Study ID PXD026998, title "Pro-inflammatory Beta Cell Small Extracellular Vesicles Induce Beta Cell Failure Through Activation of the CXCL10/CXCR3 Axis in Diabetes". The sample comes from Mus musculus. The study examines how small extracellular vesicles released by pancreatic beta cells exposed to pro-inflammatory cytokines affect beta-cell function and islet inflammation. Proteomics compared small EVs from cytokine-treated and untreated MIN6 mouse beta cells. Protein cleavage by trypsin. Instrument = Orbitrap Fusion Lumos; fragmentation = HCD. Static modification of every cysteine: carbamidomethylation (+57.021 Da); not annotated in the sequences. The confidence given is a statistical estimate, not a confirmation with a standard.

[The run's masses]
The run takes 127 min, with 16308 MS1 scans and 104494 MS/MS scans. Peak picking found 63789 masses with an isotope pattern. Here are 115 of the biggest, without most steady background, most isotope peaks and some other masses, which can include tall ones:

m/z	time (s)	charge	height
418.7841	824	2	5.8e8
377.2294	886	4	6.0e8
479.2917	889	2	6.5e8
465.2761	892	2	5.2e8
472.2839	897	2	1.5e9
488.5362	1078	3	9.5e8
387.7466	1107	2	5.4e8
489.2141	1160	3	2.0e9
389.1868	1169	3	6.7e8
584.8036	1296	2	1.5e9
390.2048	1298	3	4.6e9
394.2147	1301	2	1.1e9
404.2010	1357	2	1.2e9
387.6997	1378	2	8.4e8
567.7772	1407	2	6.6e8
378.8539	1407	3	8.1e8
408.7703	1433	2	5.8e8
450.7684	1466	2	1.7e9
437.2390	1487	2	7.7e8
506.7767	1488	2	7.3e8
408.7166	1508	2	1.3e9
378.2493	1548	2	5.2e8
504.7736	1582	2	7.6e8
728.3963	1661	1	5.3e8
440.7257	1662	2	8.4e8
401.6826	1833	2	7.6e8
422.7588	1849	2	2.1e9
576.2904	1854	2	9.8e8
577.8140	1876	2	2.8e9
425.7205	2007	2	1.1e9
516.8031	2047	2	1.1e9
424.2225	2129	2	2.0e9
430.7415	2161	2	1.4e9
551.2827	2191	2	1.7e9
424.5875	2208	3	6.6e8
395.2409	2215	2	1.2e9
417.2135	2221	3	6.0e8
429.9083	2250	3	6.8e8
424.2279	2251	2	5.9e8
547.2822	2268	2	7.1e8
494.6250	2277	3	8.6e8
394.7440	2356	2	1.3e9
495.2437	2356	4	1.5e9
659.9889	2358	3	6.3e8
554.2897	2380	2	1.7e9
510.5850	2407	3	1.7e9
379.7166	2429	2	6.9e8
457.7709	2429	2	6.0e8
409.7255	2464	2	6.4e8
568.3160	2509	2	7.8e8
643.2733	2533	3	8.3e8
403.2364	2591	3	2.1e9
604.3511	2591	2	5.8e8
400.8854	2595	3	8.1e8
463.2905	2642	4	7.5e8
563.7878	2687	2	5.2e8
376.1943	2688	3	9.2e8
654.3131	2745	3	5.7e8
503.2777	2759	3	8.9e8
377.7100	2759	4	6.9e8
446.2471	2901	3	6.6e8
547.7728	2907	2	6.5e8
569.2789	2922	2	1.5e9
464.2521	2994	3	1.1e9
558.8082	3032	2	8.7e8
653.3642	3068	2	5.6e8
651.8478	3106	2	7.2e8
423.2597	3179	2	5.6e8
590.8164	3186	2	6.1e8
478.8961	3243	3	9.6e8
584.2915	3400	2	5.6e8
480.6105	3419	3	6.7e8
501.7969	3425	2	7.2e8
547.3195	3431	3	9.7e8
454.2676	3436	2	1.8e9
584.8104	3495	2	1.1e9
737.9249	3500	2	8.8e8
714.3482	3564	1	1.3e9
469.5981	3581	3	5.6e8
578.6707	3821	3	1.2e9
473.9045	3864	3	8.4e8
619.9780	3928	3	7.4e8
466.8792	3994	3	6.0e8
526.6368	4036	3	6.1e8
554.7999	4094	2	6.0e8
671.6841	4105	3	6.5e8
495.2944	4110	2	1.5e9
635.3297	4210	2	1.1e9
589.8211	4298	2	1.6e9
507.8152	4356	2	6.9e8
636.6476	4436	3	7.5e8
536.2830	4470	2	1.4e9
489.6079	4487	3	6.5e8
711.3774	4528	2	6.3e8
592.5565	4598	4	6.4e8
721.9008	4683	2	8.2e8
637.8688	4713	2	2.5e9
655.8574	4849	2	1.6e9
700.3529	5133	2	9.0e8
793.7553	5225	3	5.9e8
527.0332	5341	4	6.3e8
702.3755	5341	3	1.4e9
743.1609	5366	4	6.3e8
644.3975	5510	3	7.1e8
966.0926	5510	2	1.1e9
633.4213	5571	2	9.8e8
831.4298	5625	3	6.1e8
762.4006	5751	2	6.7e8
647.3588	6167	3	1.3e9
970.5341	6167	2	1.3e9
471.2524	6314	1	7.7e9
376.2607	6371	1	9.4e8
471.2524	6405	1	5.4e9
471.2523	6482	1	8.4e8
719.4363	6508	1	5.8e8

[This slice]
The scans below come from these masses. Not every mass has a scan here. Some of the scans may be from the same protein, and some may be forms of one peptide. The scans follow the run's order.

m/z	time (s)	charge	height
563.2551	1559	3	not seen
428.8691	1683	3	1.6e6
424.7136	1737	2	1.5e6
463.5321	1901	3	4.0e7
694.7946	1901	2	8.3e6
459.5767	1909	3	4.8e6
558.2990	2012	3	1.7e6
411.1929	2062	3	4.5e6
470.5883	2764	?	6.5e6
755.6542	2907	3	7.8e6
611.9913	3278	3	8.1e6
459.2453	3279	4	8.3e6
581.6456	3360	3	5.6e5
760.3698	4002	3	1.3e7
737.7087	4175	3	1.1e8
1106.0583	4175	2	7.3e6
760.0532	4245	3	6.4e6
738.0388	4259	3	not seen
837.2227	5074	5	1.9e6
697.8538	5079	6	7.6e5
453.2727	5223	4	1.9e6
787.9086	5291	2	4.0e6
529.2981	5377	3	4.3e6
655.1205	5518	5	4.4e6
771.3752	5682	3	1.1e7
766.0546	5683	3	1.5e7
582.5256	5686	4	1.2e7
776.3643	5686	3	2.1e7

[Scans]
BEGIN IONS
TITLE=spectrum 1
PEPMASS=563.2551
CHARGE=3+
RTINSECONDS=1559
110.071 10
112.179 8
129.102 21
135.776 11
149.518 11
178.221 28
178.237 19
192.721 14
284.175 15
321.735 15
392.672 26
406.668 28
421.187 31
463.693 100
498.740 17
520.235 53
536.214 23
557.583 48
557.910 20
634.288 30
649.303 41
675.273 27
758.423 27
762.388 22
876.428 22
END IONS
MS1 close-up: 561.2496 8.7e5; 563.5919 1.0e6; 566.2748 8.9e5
Sequences that fit:
  RCPTCHNIIDNCK (99%)
Peaks accounted for: immonium H (110.071) | y1-H2O (129.102) | b6++ (406.668) | y3 (421.187) | b7++ (463.693) | y8-NH3++ (498.740) | b8++ (520.235) | y4 (536.214) | parent-NH3+++ (557.583) | b10++ (634.288) | y5 (649.303) | b5 (675.273) | y6 (762.388) | y7 (876.428)

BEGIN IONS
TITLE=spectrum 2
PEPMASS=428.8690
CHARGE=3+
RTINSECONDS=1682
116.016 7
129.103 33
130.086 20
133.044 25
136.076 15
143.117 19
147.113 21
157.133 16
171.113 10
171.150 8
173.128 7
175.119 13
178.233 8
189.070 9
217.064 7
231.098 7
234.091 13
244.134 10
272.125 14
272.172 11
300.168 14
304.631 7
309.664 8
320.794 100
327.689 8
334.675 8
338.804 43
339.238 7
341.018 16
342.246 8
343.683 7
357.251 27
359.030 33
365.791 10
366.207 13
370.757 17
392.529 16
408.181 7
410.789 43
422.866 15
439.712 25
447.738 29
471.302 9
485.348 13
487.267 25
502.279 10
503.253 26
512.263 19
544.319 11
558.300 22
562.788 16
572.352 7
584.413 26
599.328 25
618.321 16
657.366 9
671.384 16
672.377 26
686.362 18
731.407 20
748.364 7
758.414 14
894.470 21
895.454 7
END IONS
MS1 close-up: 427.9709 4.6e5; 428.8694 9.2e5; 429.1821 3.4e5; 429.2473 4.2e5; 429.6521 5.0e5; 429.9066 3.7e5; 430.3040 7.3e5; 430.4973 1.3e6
Sequences that fit:
  CTEYLDRAEK (99%)
Peaks accounted for: y1-H2O (129.103) | y1-NH3 (130.086) | a1 (133.044) | immonium Y (136.076) | y1 (147.113) | a2 (234.091) | y5++ (309.664) | y6++ (366.207) | parent-H2O+++ (422.866) | y7++ (447.738) | y8-H2O++ (503.253) | y8++ (512.263) | y9++ (562.788) | y5 (618.321) | y6 (731.407) | y7 (894.470)
Probable co-eluting peptide: DGVVKPLK (2+, m/z 428.27): b3 (272.125) | y3 (357.251) | y4 (485.348) | y5 (584.413)

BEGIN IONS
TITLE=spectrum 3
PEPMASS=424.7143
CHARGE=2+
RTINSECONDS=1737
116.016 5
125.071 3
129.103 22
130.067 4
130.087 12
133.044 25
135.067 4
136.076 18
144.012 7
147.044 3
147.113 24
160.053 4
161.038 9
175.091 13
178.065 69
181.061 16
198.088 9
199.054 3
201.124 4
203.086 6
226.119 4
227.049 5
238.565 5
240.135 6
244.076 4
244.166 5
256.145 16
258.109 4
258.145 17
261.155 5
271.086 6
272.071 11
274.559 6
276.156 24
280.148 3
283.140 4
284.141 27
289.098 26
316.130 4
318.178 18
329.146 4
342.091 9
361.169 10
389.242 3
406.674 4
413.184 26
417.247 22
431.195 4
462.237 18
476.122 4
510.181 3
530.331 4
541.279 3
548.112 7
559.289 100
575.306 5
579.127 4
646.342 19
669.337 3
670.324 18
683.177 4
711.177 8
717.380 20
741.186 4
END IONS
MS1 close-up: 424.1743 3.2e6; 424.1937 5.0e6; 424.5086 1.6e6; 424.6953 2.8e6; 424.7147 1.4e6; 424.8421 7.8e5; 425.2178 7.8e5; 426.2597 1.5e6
Sequences that fit:
  MAAADIEK (99%)
Peaks accounted for: y1-H2O (129.103) | y1-NH3 (130.087) | y1 (147.113) | a2 (175.091) | b2 (203.086) | y2-H2O (258.145) | y2 (276.156) | y3 (389.242) | y5 (575.306) | y6 (646.342) | y7 (717.380)

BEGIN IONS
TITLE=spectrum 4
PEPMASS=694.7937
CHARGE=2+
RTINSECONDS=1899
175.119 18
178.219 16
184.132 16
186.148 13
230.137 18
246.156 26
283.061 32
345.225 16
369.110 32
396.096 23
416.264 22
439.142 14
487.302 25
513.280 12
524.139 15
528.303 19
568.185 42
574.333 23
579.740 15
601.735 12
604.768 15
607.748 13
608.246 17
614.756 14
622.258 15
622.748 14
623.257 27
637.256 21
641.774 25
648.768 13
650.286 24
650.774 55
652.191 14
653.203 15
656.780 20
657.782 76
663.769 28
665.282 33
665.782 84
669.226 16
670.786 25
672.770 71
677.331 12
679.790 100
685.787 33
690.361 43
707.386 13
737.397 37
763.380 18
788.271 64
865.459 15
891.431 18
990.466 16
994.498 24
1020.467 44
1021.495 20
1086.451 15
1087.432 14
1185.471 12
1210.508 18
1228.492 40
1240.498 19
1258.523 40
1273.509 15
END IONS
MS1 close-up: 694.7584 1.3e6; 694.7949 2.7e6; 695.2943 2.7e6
Sequences that fit:
  AAAQEQYSAAVAR plus an iron(III) ion in place of three protons (+52.911 Da), site not determined (90%)
Peaks accounted for: y1 (175.119) | y2 (246.156) | y3 (345.225) | y4 (416.264) | y5 (487.302) | b5 (524.139) | y6 (574.333) | y11-H2O++ (614.756) | b6 (652.191) | parent-H2O++ (685.787) | y7 (737.397) | y8 (865.459) | y11-H2O (1228.492)

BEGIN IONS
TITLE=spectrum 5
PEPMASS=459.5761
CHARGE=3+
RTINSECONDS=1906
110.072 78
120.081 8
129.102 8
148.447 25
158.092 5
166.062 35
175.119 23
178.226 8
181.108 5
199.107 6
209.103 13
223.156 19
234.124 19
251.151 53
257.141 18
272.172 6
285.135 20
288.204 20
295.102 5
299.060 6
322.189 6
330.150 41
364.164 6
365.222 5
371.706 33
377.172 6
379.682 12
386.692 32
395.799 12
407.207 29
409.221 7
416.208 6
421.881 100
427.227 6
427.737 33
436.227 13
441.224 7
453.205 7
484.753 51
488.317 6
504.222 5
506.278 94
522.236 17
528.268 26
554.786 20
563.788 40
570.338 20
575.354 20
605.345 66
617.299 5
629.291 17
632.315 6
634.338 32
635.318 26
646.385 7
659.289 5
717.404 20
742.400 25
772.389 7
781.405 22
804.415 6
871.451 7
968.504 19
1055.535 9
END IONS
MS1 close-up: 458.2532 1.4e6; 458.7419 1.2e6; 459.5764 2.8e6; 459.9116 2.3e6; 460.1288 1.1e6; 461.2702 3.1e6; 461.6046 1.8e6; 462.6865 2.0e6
Sequences that fit:
  IHASPEHVVMTR (99%)
Peaks accounted for: immonium H (110.072) | y1-NH3 (158.092) | y1 (175.119) | internal-HA-CO (181.108) | internal-HA (209.103) | a2 (223.156) | b2 (251.151) | b3 (322.189) | internal-PEH (364.164) | y6++ (371.706) | b7++ (386.692) | y3 (407.207) | b4 (409.221) | y11+++ (421.881) | b8-H2O++ (427.227) | b8++ (436.227) | y8++ (484.753) | b5 (506.278) | y9++ (528.268) | y10-H2O++ (554.786) | y10++ (563.788) | y5 (605.345) | b6-H2O (617.299) | y11++ (632.315) | b6 (635.318) | y6 (742.400) | b8 (871.451) | y8 (968.504) | y9 (1055.535)

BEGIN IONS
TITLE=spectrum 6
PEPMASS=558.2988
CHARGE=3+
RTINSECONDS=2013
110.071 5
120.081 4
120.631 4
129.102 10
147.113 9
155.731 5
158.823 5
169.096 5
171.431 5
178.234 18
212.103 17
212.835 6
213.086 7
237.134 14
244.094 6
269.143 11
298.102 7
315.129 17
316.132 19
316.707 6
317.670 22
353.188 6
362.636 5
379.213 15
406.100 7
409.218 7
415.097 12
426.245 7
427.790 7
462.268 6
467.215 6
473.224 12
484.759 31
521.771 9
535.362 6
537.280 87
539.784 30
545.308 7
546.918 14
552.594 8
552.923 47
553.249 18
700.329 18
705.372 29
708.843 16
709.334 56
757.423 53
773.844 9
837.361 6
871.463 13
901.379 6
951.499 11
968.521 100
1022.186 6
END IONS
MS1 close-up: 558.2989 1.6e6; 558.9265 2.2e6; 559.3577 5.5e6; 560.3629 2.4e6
Sequences that fit:
  HVTAQPAPNPEDLKR (99%)
Peaks accounted for: immonium H (110.071) | internal-PA (169.096) | internal-PN (212.103) | b2 (237.134) | b5++ (269.143) | b6++ (317.670) | b7++ (353.188) | y6++ (379.213) | b4 (409.218) | y8++ (484.759) | b5 (537.280) | b7 (705.372) | y6 (757.423) | y7 (871.463) | y8-NH3 (951.499) | y8 (968.521)

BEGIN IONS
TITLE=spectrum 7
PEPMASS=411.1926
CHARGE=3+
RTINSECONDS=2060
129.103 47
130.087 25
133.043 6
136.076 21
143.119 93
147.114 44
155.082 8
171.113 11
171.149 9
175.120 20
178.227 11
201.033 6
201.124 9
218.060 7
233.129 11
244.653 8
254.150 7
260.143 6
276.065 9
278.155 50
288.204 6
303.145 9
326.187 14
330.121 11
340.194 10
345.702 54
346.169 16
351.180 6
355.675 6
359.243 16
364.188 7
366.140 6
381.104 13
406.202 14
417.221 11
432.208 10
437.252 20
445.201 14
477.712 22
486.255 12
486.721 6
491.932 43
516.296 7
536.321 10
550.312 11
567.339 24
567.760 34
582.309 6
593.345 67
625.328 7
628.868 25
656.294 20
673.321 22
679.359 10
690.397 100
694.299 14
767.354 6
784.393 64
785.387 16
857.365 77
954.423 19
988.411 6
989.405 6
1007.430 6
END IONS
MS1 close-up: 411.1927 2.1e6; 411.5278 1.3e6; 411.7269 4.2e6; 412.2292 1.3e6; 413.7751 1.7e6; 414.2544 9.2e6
Sequences that fit:
  PYRVYCDMK (99%)
Peaks accounted for: y1-H2O (129.103) | y1-NH3 (130.087) | immonium C(cam) (133.043) | immonium Y (136.076) | y1 (147.114) | a2 (233.129) | y2-H2O (260.143) | y2 (278.155) | b7++ (477.712) | b4 (516.296) | y8++ (567.760) | b5 (679.359) | b7 (954.423)

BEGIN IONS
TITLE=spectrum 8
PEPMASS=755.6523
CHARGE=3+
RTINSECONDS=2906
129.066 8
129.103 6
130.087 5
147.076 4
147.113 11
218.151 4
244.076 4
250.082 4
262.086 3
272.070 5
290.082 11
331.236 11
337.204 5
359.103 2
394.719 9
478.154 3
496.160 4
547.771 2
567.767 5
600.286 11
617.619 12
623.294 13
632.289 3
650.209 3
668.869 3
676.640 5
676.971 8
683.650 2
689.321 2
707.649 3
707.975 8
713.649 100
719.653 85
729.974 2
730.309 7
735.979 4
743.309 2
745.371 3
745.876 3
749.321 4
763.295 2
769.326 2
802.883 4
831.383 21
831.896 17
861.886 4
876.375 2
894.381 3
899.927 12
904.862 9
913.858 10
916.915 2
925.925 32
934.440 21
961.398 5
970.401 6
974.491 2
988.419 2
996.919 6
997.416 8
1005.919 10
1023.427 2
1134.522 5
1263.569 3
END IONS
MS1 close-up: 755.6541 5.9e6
Sequences that fit: no confident match

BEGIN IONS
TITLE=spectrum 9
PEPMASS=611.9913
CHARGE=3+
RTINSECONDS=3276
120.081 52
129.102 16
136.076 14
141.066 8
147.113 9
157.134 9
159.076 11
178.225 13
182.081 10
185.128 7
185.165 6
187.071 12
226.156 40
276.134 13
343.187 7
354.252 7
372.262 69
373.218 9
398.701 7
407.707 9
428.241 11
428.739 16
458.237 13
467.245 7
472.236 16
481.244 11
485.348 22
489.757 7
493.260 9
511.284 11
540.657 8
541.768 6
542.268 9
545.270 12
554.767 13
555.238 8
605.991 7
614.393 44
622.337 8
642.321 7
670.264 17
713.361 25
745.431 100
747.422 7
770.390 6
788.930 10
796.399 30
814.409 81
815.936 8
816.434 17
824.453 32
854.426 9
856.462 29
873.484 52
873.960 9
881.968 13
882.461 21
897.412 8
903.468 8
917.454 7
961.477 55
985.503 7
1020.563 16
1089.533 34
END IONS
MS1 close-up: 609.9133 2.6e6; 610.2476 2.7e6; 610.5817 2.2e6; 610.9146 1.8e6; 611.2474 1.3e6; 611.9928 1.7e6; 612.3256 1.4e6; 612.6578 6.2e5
Sequences that fit:
  ADAVREATFQMELPKK (99%)
Peaks accounted for: immonium F (120.081) | y1-H2O (129.102) | y1 (147.113) | a2 (159.076) | b2 (187.071) | internal-PK (226.156) | internal-FQ (276.134) | y3-H2O (354.252) | y3 (372.262) | y6++ (373.218) | b8-H2O++ (398.701) | b8++ (407.707) | y7-H2O++ (428.241) | y7-NH3++ (428.739) | internal-REAT (458.237) | b9-H2O++ (472.236) | b9++ (481.244) | y4 (485.348) | b10++ (545.270) | parent-H2O+++ (605.991) | y5 (614.393) | b6 (642.321) | b7 (713.361) | y6 (745.431) | y13++ (788.930) | b8-H2O (796.399) | b8 (814.409) | y14-NH3++ (815.936) | y14++ (824.453) | y7-NH3 (856.462) | y7 (873.484) | y15++ (881.968) | b9 (961.477) | y8 (1020.563) | b10 (1089.533)

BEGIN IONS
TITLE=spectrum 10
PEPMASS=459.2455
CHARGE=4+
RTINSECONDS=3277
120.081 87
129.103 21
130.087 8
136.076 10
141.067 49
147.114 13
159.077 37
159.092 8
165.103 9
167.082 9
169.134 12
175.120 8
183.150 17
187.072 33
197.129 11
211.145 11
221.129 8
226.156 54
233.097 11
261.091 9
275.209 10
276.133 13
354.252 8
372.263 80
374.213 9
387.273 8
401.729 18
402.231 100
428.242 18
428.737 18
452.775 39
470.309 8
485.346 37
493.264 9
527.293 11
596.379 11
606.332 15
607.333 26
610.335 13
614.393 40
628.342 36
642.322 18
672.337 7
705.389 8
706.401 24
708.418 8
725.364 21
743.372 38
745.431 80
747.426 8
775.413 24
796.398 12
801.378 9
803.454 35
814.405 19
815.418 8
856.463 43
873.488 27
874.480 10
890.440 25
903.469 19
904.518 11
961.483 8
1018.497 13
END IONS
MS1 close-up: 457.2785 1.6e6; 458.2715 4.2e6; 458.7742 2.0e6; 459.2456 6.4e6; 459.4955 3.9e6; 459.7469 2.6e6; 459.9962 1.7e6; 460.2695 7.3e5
Same neutral mass as scan 9, at another charge and at about the same time. The peaks in common include that scan's b8, b9, y1, y3, y4, y5, y6 and y7.
Sequences that fit:
  ADAVREATFQMELPKK (98%)
Peaks accounted for: immonium F (120.081) | y1-H2O (129.103) | y1-NH3 (130.087) | y1 (147.114) | a2 (159.077) | internal-LP-CO (183.150) | b2 (187.072) | internal-LP (211.145) | internal-PK (226.156) | internal-ME-CO (233.097) | internal-ME (261.091) | y2 (275.209) | internal-FQ (276.133) | y3-H2O (354.252) | y3 (372.263) | y7-H2O++ (428.242) | y7-NH3++ (428.737) | y4 (485.346) | y12+++ (493.264) | y5-H2O (596.379) | y5 (614.393) | b6 (642.322) | y6 (745.431) | b8-H2O (796.398) | b8 (814.405) | y7-NH3 (856.463) | y7 (873.488) | b9 (961.483)

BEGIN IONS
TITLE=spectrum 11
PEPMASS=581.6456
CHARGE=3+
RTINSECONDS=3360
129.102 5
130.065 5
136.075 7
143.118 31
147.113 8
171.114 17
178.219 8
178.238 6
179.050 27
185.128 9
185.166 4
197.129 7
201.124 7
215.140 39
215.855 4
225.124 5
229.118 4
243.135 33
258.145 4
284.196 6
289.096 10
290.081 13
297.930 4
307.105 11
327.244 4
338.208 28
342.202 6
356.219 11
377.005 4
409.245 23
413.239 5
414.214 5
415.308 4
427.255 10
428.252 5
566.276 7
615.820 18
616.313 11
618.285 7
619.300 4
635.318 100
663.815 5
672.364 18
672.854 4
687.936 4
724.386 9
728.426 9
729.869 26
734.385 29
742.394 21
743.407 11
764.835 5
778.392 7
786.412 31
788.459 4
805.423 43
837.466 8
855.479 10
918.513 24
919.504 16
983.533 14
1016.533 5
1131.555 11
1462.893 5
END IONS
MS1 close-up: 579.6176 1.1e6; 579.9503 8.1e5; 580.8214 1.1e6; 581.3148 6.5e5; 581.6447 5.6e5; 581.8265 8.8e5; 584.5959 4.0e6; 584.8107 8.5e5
Sequences that fit: unidentified
Seems to contain ions of: ELLAVPNNYK (2+, m/z 580.82): y1 (147.113) | b2 (243.135) | b3 (356.219) | b4 (427.255) | y5 (635.318) | y6 (734.385) | y7 (805.423)

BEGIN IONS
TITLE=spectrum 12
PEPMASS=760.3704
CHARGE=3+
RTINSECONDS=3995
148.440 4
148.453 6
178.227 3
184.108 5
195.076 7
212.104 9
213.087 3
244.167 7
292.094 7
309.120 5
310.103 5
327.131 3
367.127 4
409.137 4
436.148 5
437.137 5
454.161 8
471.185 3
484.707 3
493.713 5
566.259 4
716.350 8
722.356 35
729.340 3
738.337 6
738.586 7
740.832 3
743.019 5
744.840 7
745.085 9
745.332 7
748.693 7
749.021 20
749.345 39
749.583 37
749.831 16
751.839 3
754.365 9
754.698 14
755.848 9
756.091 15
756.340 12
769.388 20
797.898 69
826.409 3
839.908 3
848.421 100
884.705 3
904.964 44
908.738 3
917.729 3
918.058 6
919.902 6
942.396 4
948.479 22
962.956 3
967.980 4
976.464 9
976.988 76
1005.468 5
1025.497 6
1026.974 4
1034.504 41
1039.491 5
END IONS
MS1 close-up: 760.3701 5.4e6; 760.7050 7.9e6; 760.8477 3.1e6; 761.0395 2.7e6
Sequences that fit:
  NPDGSITGPWCYTTSPTLRR (90%)
Peaks accounted for: a2 (184.108) | b2-NH3 (195.076) | b2 (212.104) | internal-PD (213.087) | b3-H2O (309.120) | b3-NH3 (310.103) | b3 (327.131) | b4-NH3 (367.127) | b5-NH3 (454.161) | b5 (471.185) | b6-H2O (566.259) | y19+++ (722.356) | parent-H2O+++ (754.365) | parent-NH3+++ (754.698) | y12++ (769.388) | y13++ (797.898) | y14-NH3++ (839.908) | y14++ (848.421) | y15++ (904.964) | y16++ (948.479) | y17-H2O++ (967.980) | y17++ (976.988) | y18-H2O++ (1025.497) | y18++ (1034.504)

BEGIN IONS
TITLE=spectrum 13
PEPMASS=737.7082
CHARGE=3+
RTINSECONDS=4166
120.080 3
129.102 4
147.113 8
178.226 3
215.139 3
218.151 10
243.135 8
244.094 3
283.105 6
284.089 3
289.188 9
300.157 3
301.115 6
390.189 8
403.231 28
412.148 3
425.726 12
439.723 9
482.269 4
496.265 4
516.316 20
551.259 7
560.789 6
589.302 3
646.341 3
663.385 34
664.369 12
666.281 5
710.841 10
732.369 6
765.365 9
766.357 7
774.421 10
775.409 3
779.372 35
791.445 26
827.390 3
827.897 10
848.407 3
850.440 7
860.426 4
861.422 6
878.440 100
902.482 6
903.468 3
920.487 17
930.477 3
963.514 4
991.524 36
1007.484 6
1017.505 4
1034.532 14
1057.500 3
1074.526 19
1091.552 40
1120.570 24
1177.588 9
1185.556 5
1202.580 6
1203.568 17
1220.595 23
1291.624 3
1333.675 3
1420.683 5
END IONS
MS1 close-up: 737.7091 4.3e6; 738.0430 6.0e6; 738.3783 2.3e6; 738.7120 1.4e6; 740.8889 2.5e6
Sequences that fit:
  LGEHNIDVLEGNEQFINAAK (99%)
Peaks accounted for: immonium F (120.080) | y1-H2O (129.102) | y1 (147.113) | internal-LE-CO (215.139) | y2 (218.151) | internal-LE (243.135) | internal-NE (244.094) | internal-EGN-H2O (283.105) | y3 (289.188) | b3 (300.157) | internal-EGN (301.115) | b7++ (390.189) | y4 (403.231) | b8++ (439.723) | b9++ (496.265) | y5 (516.316) | b5 (551.259) | b10++ (560.789) | b11++ (589.302) | y6 (663.385) | b13++ (710.841) | b14-NH3++ (766.357) | y7-NH3 (774.421) | b7 (779.372) | y7 (791.445) | b15++ (848.407) | a8 (850.440) | b8-H2O (860.426) | b8 (878.440) | y8-H2O (902.482) | y8-NH3 (903.468) | y8 (920.487) | b9 (991.524) | y9-NH3 (1017.505) | y9 (1034.532) | y10-NH3 (1074.526) | y10 (1091.552) | b10 (1120.570) | b11 (1177.588) | y11-H2O (1202.580) | y11-NH3 (1203.568) | y11 (1220.595) | b12 (1291.624) | y12 (1333.675) | b13 (1420.683)

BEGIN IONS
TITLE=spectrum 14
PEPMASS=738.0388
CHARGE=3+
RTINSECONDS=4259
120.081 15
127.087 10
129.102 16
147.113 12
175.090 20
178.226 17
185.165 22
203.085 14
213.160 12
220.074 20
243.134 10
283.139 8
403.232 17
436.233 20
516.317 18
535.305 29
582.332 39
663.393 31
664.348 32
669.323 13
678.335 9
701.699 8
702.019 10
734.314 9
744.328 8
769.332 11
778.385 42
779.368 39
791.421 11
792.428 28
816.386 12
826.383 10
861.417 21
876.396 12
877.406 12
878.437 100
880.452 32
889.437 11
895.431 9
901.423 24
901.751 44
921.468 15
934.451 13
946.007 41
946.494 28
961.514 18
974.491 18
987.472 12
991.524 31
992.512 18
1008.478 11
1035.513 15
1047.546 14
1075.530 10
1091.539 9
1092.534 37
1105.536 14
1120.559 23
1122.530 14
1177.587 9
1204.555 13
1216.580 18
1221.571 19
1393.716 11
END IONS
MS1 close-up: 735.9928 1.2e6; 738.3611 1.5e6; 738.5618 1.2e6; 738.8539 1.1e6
Against scan 13, this peptide measures about 0.99 Da heavier. Shared peaks include that scan's b7, b8, b9, b10, b11, y1, y4 and y5. Moved by the same mass: scan 13's y7 to 792.428, y8 to 921.468, y9 to 1035.513, y10 to 1092.534, y11 to 1221.571.
Sequences that fit:
  LGEHNIDVLEGNEQ[+0.9840]FINAAK (98%)
Peaks accounted for: immonium F (120.081) | y1-H2O (129.102) | y1 (147.113) | y4 (403.232) | y5 (516.317) | b6 (664.348) | b7 (779.368) | y7 (792.428) | b8-NH3 (861.417) | b8 (878.437) | y8 (921.468) | b9-NH3 (974.491) | b9 (991.524) | y9 (1035.513) | y10 (1092.534) | b10 (1120.559) | b11 (1177.587) | y11-NH3 (1204.555) | y11 (1221.571)

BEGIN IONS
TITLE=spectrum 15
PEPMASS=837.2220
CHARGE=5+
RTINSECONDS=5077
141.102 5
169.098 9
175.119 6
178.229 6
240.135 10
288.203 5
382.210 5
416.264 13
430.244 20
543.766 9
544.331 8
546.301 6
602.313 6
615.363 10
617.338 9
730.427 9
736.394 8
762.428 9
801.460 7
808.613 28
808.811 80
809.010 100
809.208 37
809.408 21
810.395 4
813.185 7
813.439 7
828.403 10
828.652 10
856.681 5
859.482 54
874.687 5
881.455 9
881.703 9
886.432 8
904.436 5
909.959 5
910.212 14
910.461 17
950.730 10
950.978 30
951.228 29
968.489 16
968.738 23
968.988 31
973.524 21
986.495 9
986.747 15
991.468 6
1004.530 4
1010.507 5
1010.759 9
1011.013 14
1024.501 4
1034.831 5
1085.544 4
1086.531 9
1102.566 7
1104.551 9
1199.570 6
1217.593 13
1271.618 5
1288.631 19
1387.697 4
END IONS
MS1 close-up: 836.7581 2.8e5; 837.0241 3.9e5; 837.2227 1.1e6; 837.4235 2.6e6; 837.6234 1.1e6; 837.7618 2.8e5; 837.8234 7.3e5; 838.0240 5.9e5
Sequences that fit:
  AAPAAYDASDTHLQILGKPVMERWETPYMHALAAAAASR at M+1 (55%)
Peaks accounted for: y1 (175.119) | b3 (240.135) | b5 (382.210) | y6 (546.301) | y7 (617.338) | y8 (730.427) | y9 (801.460) | y37^5 (808.613) | y37^5 isotope (808.811) | y37^5 2nd isotope (809.010) | y37^5 3rd isotope (809.208)

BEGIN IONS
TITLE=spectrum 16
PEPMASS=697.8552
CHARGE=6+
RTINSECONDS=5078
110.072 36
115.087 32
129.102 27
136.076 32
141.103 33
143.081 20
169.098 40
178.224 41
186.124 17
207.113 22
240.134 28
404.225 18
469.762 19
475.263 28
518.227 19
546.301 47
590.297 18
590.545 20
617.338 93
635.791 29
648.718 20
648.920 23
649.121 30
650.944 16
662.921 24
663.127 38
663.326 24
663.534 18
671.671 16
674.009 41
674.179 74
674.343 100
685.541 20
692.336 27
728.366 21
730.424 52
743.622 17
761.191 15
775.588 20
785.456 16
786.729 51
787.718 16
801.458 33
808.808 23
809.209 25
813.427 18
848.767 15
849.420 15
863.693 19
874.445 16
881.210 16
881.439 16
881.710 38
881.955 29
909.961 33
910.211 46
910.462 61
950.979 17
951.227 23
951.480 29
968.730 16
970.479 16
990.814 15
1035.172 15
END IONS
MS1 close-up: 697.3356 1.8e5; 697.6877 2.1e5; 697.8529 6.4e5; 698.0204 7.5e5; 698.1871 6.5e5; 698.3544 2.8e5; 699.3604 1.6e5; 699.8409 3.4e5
Sequences that fit:
  AAPAAYDASDTHLQILGKPVMERWETPYMHALAAAAASR at M+1 (90%)
Peaks accounted for: immonium H (110.072) | a2 (115.087) | immonium Y (136.076) | b2 (143.081) | b3 (240.134) | y4 (404.225) | y10++ (469.762) | y5 (475.263) | internal-PAAYD (518.227) | y6 (546.301) | y7 (617.338) | y37^6 (674.009) | y37^6 isotope (674.179) | y37^6 2nd isotope (674.343) | y8 (730.424) | y21+++ (786.729) | y9 (801.458) | y17++ (951.480)

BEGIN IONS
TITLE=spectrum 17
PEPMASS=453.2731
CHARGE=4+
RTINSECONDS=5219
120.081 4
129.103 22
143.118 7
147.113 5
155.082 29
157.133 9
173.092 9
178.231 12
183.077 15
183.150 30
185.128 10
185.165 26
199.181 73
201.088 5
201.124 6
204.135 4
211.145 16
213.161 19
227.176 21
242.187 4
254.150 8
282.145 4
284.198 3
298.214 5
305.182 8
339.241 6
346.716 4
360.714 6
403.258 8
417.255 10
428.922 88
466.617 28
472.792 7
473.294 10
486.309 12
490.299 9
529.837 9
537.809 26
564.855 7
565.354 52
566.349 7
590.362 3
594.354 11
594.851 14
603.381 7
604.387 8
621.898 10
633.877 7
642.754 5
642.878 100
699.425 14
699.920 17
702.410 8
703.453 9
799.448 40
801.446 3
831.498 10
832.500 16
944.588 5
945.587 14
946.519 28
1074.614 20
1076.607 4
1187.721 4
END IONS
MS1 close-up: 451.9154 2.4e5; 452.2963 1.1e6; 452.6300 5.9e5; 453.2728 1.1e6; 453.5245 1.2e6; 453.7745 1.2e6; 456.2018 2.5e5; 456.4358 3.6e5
Sequences that fit:
  EAVILPIKFPHLFTGK (99%)
Peaks accounted for: immonium F (120.081) | y1-H2O (129.103) | y1 (147.113) | a2 (173.092) | b2-H2O (183.077) | internal-LP-CO (183.150) | internal-VI-CO (185.165) | b2 (201.088) | y2 (204.135) | internal-LP (211.145) | internal-VI (213.161) | internal-IK (242.187) | b3-H2O (282.145) | internal-AVI (284.198) | y3 (305.182) | internal-PIK (339.241) | y11+++ (428.922) | y12+++ (466.617) | internal-PIKF (486.309) | y9++ (537.809) | y10++ (594.354) | y10++ isotope (594.851) | y11-H2O++ (633.877) | y11++ (642.878) | y12++ (699.425) | y7 (799.448) | y15-NH3++ (832.500) | y8 (946.519) | y9 (1074.614)
Probable co-eluting peptide: LIALLEVLSQKK (3+, m/z 452.30): b2 (227.176) | b3 (298.214) | y4 (490.299) | y5 (603.381) | y7 (831.498)

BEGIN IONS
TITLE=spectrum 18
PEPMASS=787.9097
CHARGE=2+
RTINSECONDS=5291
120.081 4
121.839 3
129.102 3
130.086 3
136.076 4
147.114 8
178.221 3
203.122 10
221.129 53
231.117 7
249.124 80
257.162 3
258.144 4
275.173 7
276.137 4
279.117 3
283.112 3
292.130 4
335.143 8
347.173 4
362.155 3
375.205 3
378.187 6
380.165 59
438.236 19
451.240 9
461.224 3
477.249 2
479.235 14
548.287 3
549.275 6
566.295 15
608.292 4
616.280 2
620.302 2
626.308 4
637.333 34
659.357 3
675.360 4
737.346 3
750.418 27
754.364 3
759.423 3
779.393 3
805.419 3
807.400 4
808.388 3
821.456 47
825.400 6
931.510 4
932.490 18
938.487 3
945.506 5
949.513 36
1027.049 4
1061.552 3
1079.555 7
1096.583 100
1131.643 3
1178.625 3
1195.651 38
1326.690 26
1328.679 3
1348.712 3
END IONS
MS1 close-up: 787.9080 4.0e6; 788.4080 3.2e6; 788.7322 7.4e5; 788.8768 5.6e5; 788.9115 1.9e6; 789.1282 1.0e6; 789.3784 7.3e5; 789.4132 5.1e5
Sequences that fit:
  TFMVFQALAQYQK (99%)
Peaks accounted for: immonium F (120.081) | y1-H2O (129.102) | y1-NH3 (130.086) | immonium Y (136.076) | y1 (147.114) | a2 (221.129) | b2-H2O (231.117) | b2 (249.124) | y2-H2O (257.162) | y2-NH3 (258.144) | y2 (275.173) | internal-FQ (276.137) | internal-FM (279.117) | internal-QY (292.130) | internal-FQA (347.173) | b3-H2O (362.155) | internal-VFQ (375.205) | internal-FMV (378.187) | b3 (380.165) | y3 (438.236) | a4 (451.240) | b4-H2O (461.224) | b4 (479.235) | y4-H2O (548.287) | y4 (566.295) | b5-H2O (608.292) | y5-NH3 (620.302) | b5 (626.308) | y5 (637.333) | y6 (750.418) | b6 (754.364) | parent-NH3++ (779.393) | y7 (821.456) | b7 (825.400) | y8-NH3 (932.490) | b8 (938.487) | y8 (949.513) | y9-NH3 (1079.555) | y9 (1096.583) | y10-NH3 (1178.625) | y10 (1195.651) | y11 (1326.690)

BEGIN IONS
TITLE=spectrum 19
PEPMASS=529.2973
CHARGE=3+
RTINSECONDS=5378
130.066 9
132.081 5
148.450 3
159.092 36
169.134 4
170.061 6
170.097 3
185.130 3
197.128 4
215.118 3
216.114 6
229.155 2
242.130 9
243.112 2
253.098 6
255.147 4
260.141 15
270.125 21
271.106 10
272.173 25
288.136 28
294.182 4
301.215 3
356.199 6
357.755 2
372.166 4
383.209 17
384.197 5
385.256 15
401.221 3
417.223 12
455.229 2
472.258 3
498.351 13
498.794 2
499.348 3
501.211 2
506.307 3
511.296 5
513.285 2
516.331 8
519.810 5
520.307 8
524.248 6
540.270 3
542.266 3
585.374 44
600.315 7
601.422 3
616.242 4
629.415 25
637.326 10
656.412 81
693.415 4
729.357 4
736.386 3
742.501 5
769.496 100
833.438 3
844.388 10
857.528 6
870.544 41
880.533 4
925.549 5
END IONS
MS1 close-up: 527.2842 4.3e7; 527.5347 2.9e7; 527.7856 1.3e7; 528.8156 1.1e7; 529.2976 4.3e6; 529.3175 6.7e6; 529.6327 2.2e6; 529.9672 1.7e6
Sequences that fit:
  FRIVLLDESFHPL (90%)
Peaks accounted for: y2 (229.155) | y4 (513.285) | b4 (516.331) | y5 (600.315) | a5 (601.422) | b5 (629.415) | y6 (729.357) | b6 (742.501) | y7 (844.388) | b7 (857.528)

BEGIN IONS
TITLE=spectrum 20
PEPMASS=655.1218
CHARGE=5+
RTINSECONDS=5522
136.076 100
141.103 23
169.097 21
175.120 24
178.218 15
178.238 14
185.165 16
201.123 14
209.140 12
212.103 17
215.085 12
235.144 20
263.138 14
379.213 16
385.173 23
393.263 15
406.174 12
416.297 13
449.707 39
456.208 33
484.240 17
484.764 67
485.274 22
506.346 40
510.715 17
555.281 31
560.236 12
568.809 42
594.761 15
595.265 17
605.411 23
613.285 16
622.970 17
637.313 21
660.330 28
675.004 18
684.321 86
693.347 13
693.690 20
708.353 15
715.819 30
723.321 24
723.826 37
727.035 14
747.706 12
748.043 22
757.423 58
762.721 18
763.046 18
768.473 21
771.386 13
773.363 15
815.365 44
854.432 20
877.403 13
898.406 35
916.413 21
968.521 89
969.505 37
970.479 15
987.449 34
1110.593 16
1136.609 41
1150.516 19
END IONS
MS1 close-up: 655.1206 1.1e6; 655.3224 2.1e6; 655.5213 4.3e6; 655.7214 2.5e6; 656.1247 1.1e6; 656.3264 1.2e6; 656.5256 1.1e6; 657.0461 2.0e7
Sequences that fit: not identified

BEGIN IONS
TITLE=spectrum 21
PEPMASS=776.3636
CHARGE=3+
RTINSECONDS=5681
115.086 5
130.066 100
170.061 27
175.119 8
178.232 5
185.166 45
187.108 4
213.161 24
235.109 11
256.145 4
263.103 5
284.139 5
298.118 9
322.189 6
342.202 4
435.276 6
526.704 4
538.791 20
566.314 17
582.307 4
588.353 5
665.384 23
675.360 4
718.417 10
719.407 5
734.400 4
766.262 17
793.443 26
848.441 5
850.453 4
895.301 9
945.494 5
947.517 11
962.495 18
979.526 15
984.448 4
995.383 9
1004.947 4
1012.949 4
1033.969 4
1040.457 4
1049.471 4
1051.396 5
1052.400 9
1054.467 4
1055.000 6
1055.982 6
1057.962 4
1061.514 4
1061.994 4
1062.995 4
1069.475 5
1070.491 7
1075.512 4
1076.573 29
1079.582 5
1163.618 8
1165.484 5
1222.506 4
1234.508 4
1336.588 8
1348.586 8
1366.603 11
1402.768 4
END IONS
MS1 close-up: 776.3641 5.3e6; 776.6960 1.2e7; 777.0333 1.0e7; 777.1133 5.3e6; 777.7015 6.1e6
Sequences that fit:
  IVEGQDAEVGLSPWQVMLFR plus an iron(III) ion in place of three protons (+52.911 Da), site not determined (90%)
Peaks accounted for: y1 (175.119) | a2 (185.166) | b2 (213.161) | internal-PW-CO (256.145) | internal-PW (284.139) | y2 (322.189) | b3 (342.202) | y3 (435.276) | y8++ (538.791) | y4 (566.314) | y9++ (582.307) | y5 (665.384) | b7 (766.262) | y6 (793.443) | b8 (895.301) | y7-NH3 (962.495) | y7 (979.526) | y17-H2O++ (984.448) | b10 (1051.396) | y18++ (1057.962) | y8 (1076.573) | y9 (1163.618)

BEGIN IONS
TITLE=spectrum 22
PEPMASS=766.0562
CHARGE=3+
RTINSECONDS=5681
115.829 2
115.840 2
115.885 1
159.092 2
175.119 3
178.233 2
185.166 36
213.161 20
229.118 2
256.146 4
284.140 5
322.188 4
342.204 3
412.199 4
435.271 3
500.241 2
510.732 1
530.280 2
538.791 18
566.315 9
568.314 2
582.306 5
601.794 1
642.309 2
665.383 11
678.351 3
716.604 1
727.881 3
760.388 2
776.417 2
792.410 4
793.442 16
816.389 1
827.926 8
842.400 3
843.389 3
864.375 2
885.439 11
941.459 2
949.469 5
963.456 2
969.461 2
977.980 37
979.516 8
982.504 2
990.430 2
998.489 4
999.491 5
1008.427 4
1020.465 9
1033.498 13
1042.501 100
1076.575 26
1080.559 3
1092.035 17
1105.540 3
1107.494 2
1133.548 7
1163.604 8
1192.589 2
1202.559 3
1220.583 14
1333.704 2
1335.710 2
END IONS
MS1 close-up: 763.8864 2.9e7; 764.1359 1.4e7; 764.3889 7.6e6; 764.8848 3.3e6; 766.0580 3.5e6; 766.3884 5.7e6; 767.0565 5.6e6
Sequences that fit: none found

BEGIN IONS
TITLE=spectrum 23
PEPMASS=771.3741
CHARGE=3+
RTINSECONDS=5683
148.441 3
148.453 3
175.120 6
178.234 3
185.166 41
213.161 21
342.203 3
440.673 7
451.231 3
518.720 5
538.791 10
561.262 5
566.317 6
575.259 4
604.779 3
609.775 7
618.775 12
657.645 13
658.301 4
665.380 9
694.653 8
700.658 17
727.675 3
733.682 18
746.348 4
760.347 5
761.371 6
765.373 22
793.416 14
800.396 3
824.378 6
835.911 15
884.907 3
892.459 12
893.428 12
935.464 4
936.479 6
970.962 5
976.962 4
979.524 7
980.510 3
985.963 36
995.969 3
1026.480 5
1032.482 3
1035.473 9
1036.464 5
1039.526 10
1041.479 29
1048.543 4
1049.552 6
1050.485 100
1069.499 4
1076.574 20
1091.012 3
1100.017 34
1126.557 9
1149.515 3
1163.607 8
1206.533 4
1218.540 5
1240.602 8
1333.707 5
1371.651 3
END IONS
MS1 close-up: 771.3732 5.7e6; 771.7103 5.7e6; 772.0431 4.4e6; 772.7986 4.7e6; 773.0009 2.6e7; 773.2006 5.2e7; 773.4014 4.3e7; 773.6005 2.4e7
Relative to scan 21, this peptide measures about 14.97 Da lighter. The peaks in common include that scan's b3, y1, y4, y5, y7, y8, y8++ and y9. Moved by the same mass, divided by the ion's charge: that scan's y18++ to 1050.485.
Sequences that fit:
  IVEGQDAEVGLSPWQVMLFR with a calcium ion in place of two protons (+37.947 Da) (unlocalised) (90%)
Peaks accounted for: y1 (175.120) | a2 (185.166) | b2 (213.161) | b3 (342.203) | y8++ (538.791) | y4 (566.317) | y17+++ (657.645) | y5 (665.380) | y18+++ (700.658) | y19+++ (733.682) | parent-H2O+++ (765.373) | y13++ (800.396) | y14++ (835.911) | y15-NH3++ (884.907) | y15++ (893.428) | y17-H2O++ (976.962) | y7 (979.524) | y17++ (985.963) | y18-H2O++ (1041.479) | y18++ (1050.485) | y8 (1076.574) | y19-H2O++ (1091.012) | y19++ (1100.017) | b11 (1149.515) | y9 (1163.607) | b12-H2O (1218.540) | y11 (1333.707)

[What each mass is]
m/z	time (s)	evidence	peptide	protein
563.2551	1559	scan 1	RCPTCHNIIDNCK	Nt5c3a
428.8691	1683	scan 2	CTEYLDRAEK	Vps4b
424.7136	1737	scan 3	MAAADIEK	Mcts2
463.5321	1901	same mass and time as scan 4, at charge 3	AAAQEQYSAAVAR and an iron(III) ion in place of three protons (+52.911 Da), position not fixed by the fragments	-
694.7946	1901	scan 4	AAAQEQYSAAVAR with an iron(III) ion in place of three protons (+52.911 Da); the site is not settled	-
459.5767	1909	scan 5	IHASPEHVVMTR	-
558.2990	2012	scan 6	HVTAQPAPNPEDLKR	-
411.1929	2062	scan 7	PYRVYCDMK	-
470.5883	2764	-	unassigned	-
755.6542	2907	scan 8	unassigned	-
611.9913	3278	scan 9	ADAVREATFQMELPKK	-
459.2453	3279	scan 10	ADAVREATFQMELPKK	-
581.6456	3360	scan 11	unassigned	-
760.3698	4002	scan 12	NPDGSITGPWCYTTSPTLRR	-
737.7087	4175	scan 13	LGEHNIDVLEGNEQFINAAK	Trypsin (P00761) of Sus scrofa, a contaminant
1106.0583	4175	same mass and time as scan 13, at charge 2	LGEHNIDVLEGNEQFINAAK	Trypsin (P00761) of Sus scrofa, a contaminant
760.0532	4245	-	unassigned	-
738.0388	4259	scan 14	LGEHNIDVLEGNEQ[+0.9840]FINAAK	Trypsin (P00761) of Sus scrofa, a contaminant
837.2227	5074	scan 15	AAPAAYDASDTHLQILGKPVMERWETPYMHALAAAAASR at M+1 (uncertain)	-
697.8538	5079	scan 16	AAPAAYDASDTHLQILGKPVMERWETPYMHALAAAAASR at M+1	-
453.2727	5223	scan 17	EAVILPIKFPHLFTGK	Vps4b (or a close relative)
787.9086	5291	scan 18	TFMVFQALAQYQK	-
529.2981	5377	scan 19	FRIVLLDESFHPL	-
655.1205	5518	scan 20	unassigned	-
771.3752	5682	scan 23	IVEGQDAEVGLSPWQVMLFR and a calcium ion in place of two protons (+37.947 Da), position not fixed by the fragments	-
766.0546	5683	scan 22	unassigned	-
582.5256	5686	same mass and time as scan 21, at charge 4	IVEGQDAEVGLSPWQVMLFR with an iron(III) ion in place of three protons (+52.911 Da); the site is not settled	-
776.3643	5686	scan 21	IVEGQDAEVGLSPWQVMLFR with an iron(III) ion in place of three protons (+52.911 Da); the site is not settled	-

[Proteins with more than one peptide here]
- Scans 2 and 17: 2 peptides of Vacuolar protein sorting-associated protein 4B (Vps4b, P46467). These scans cover residues 62-71 and 148-163 of its 444 residues. 1 of the peptides could also come from a close relative.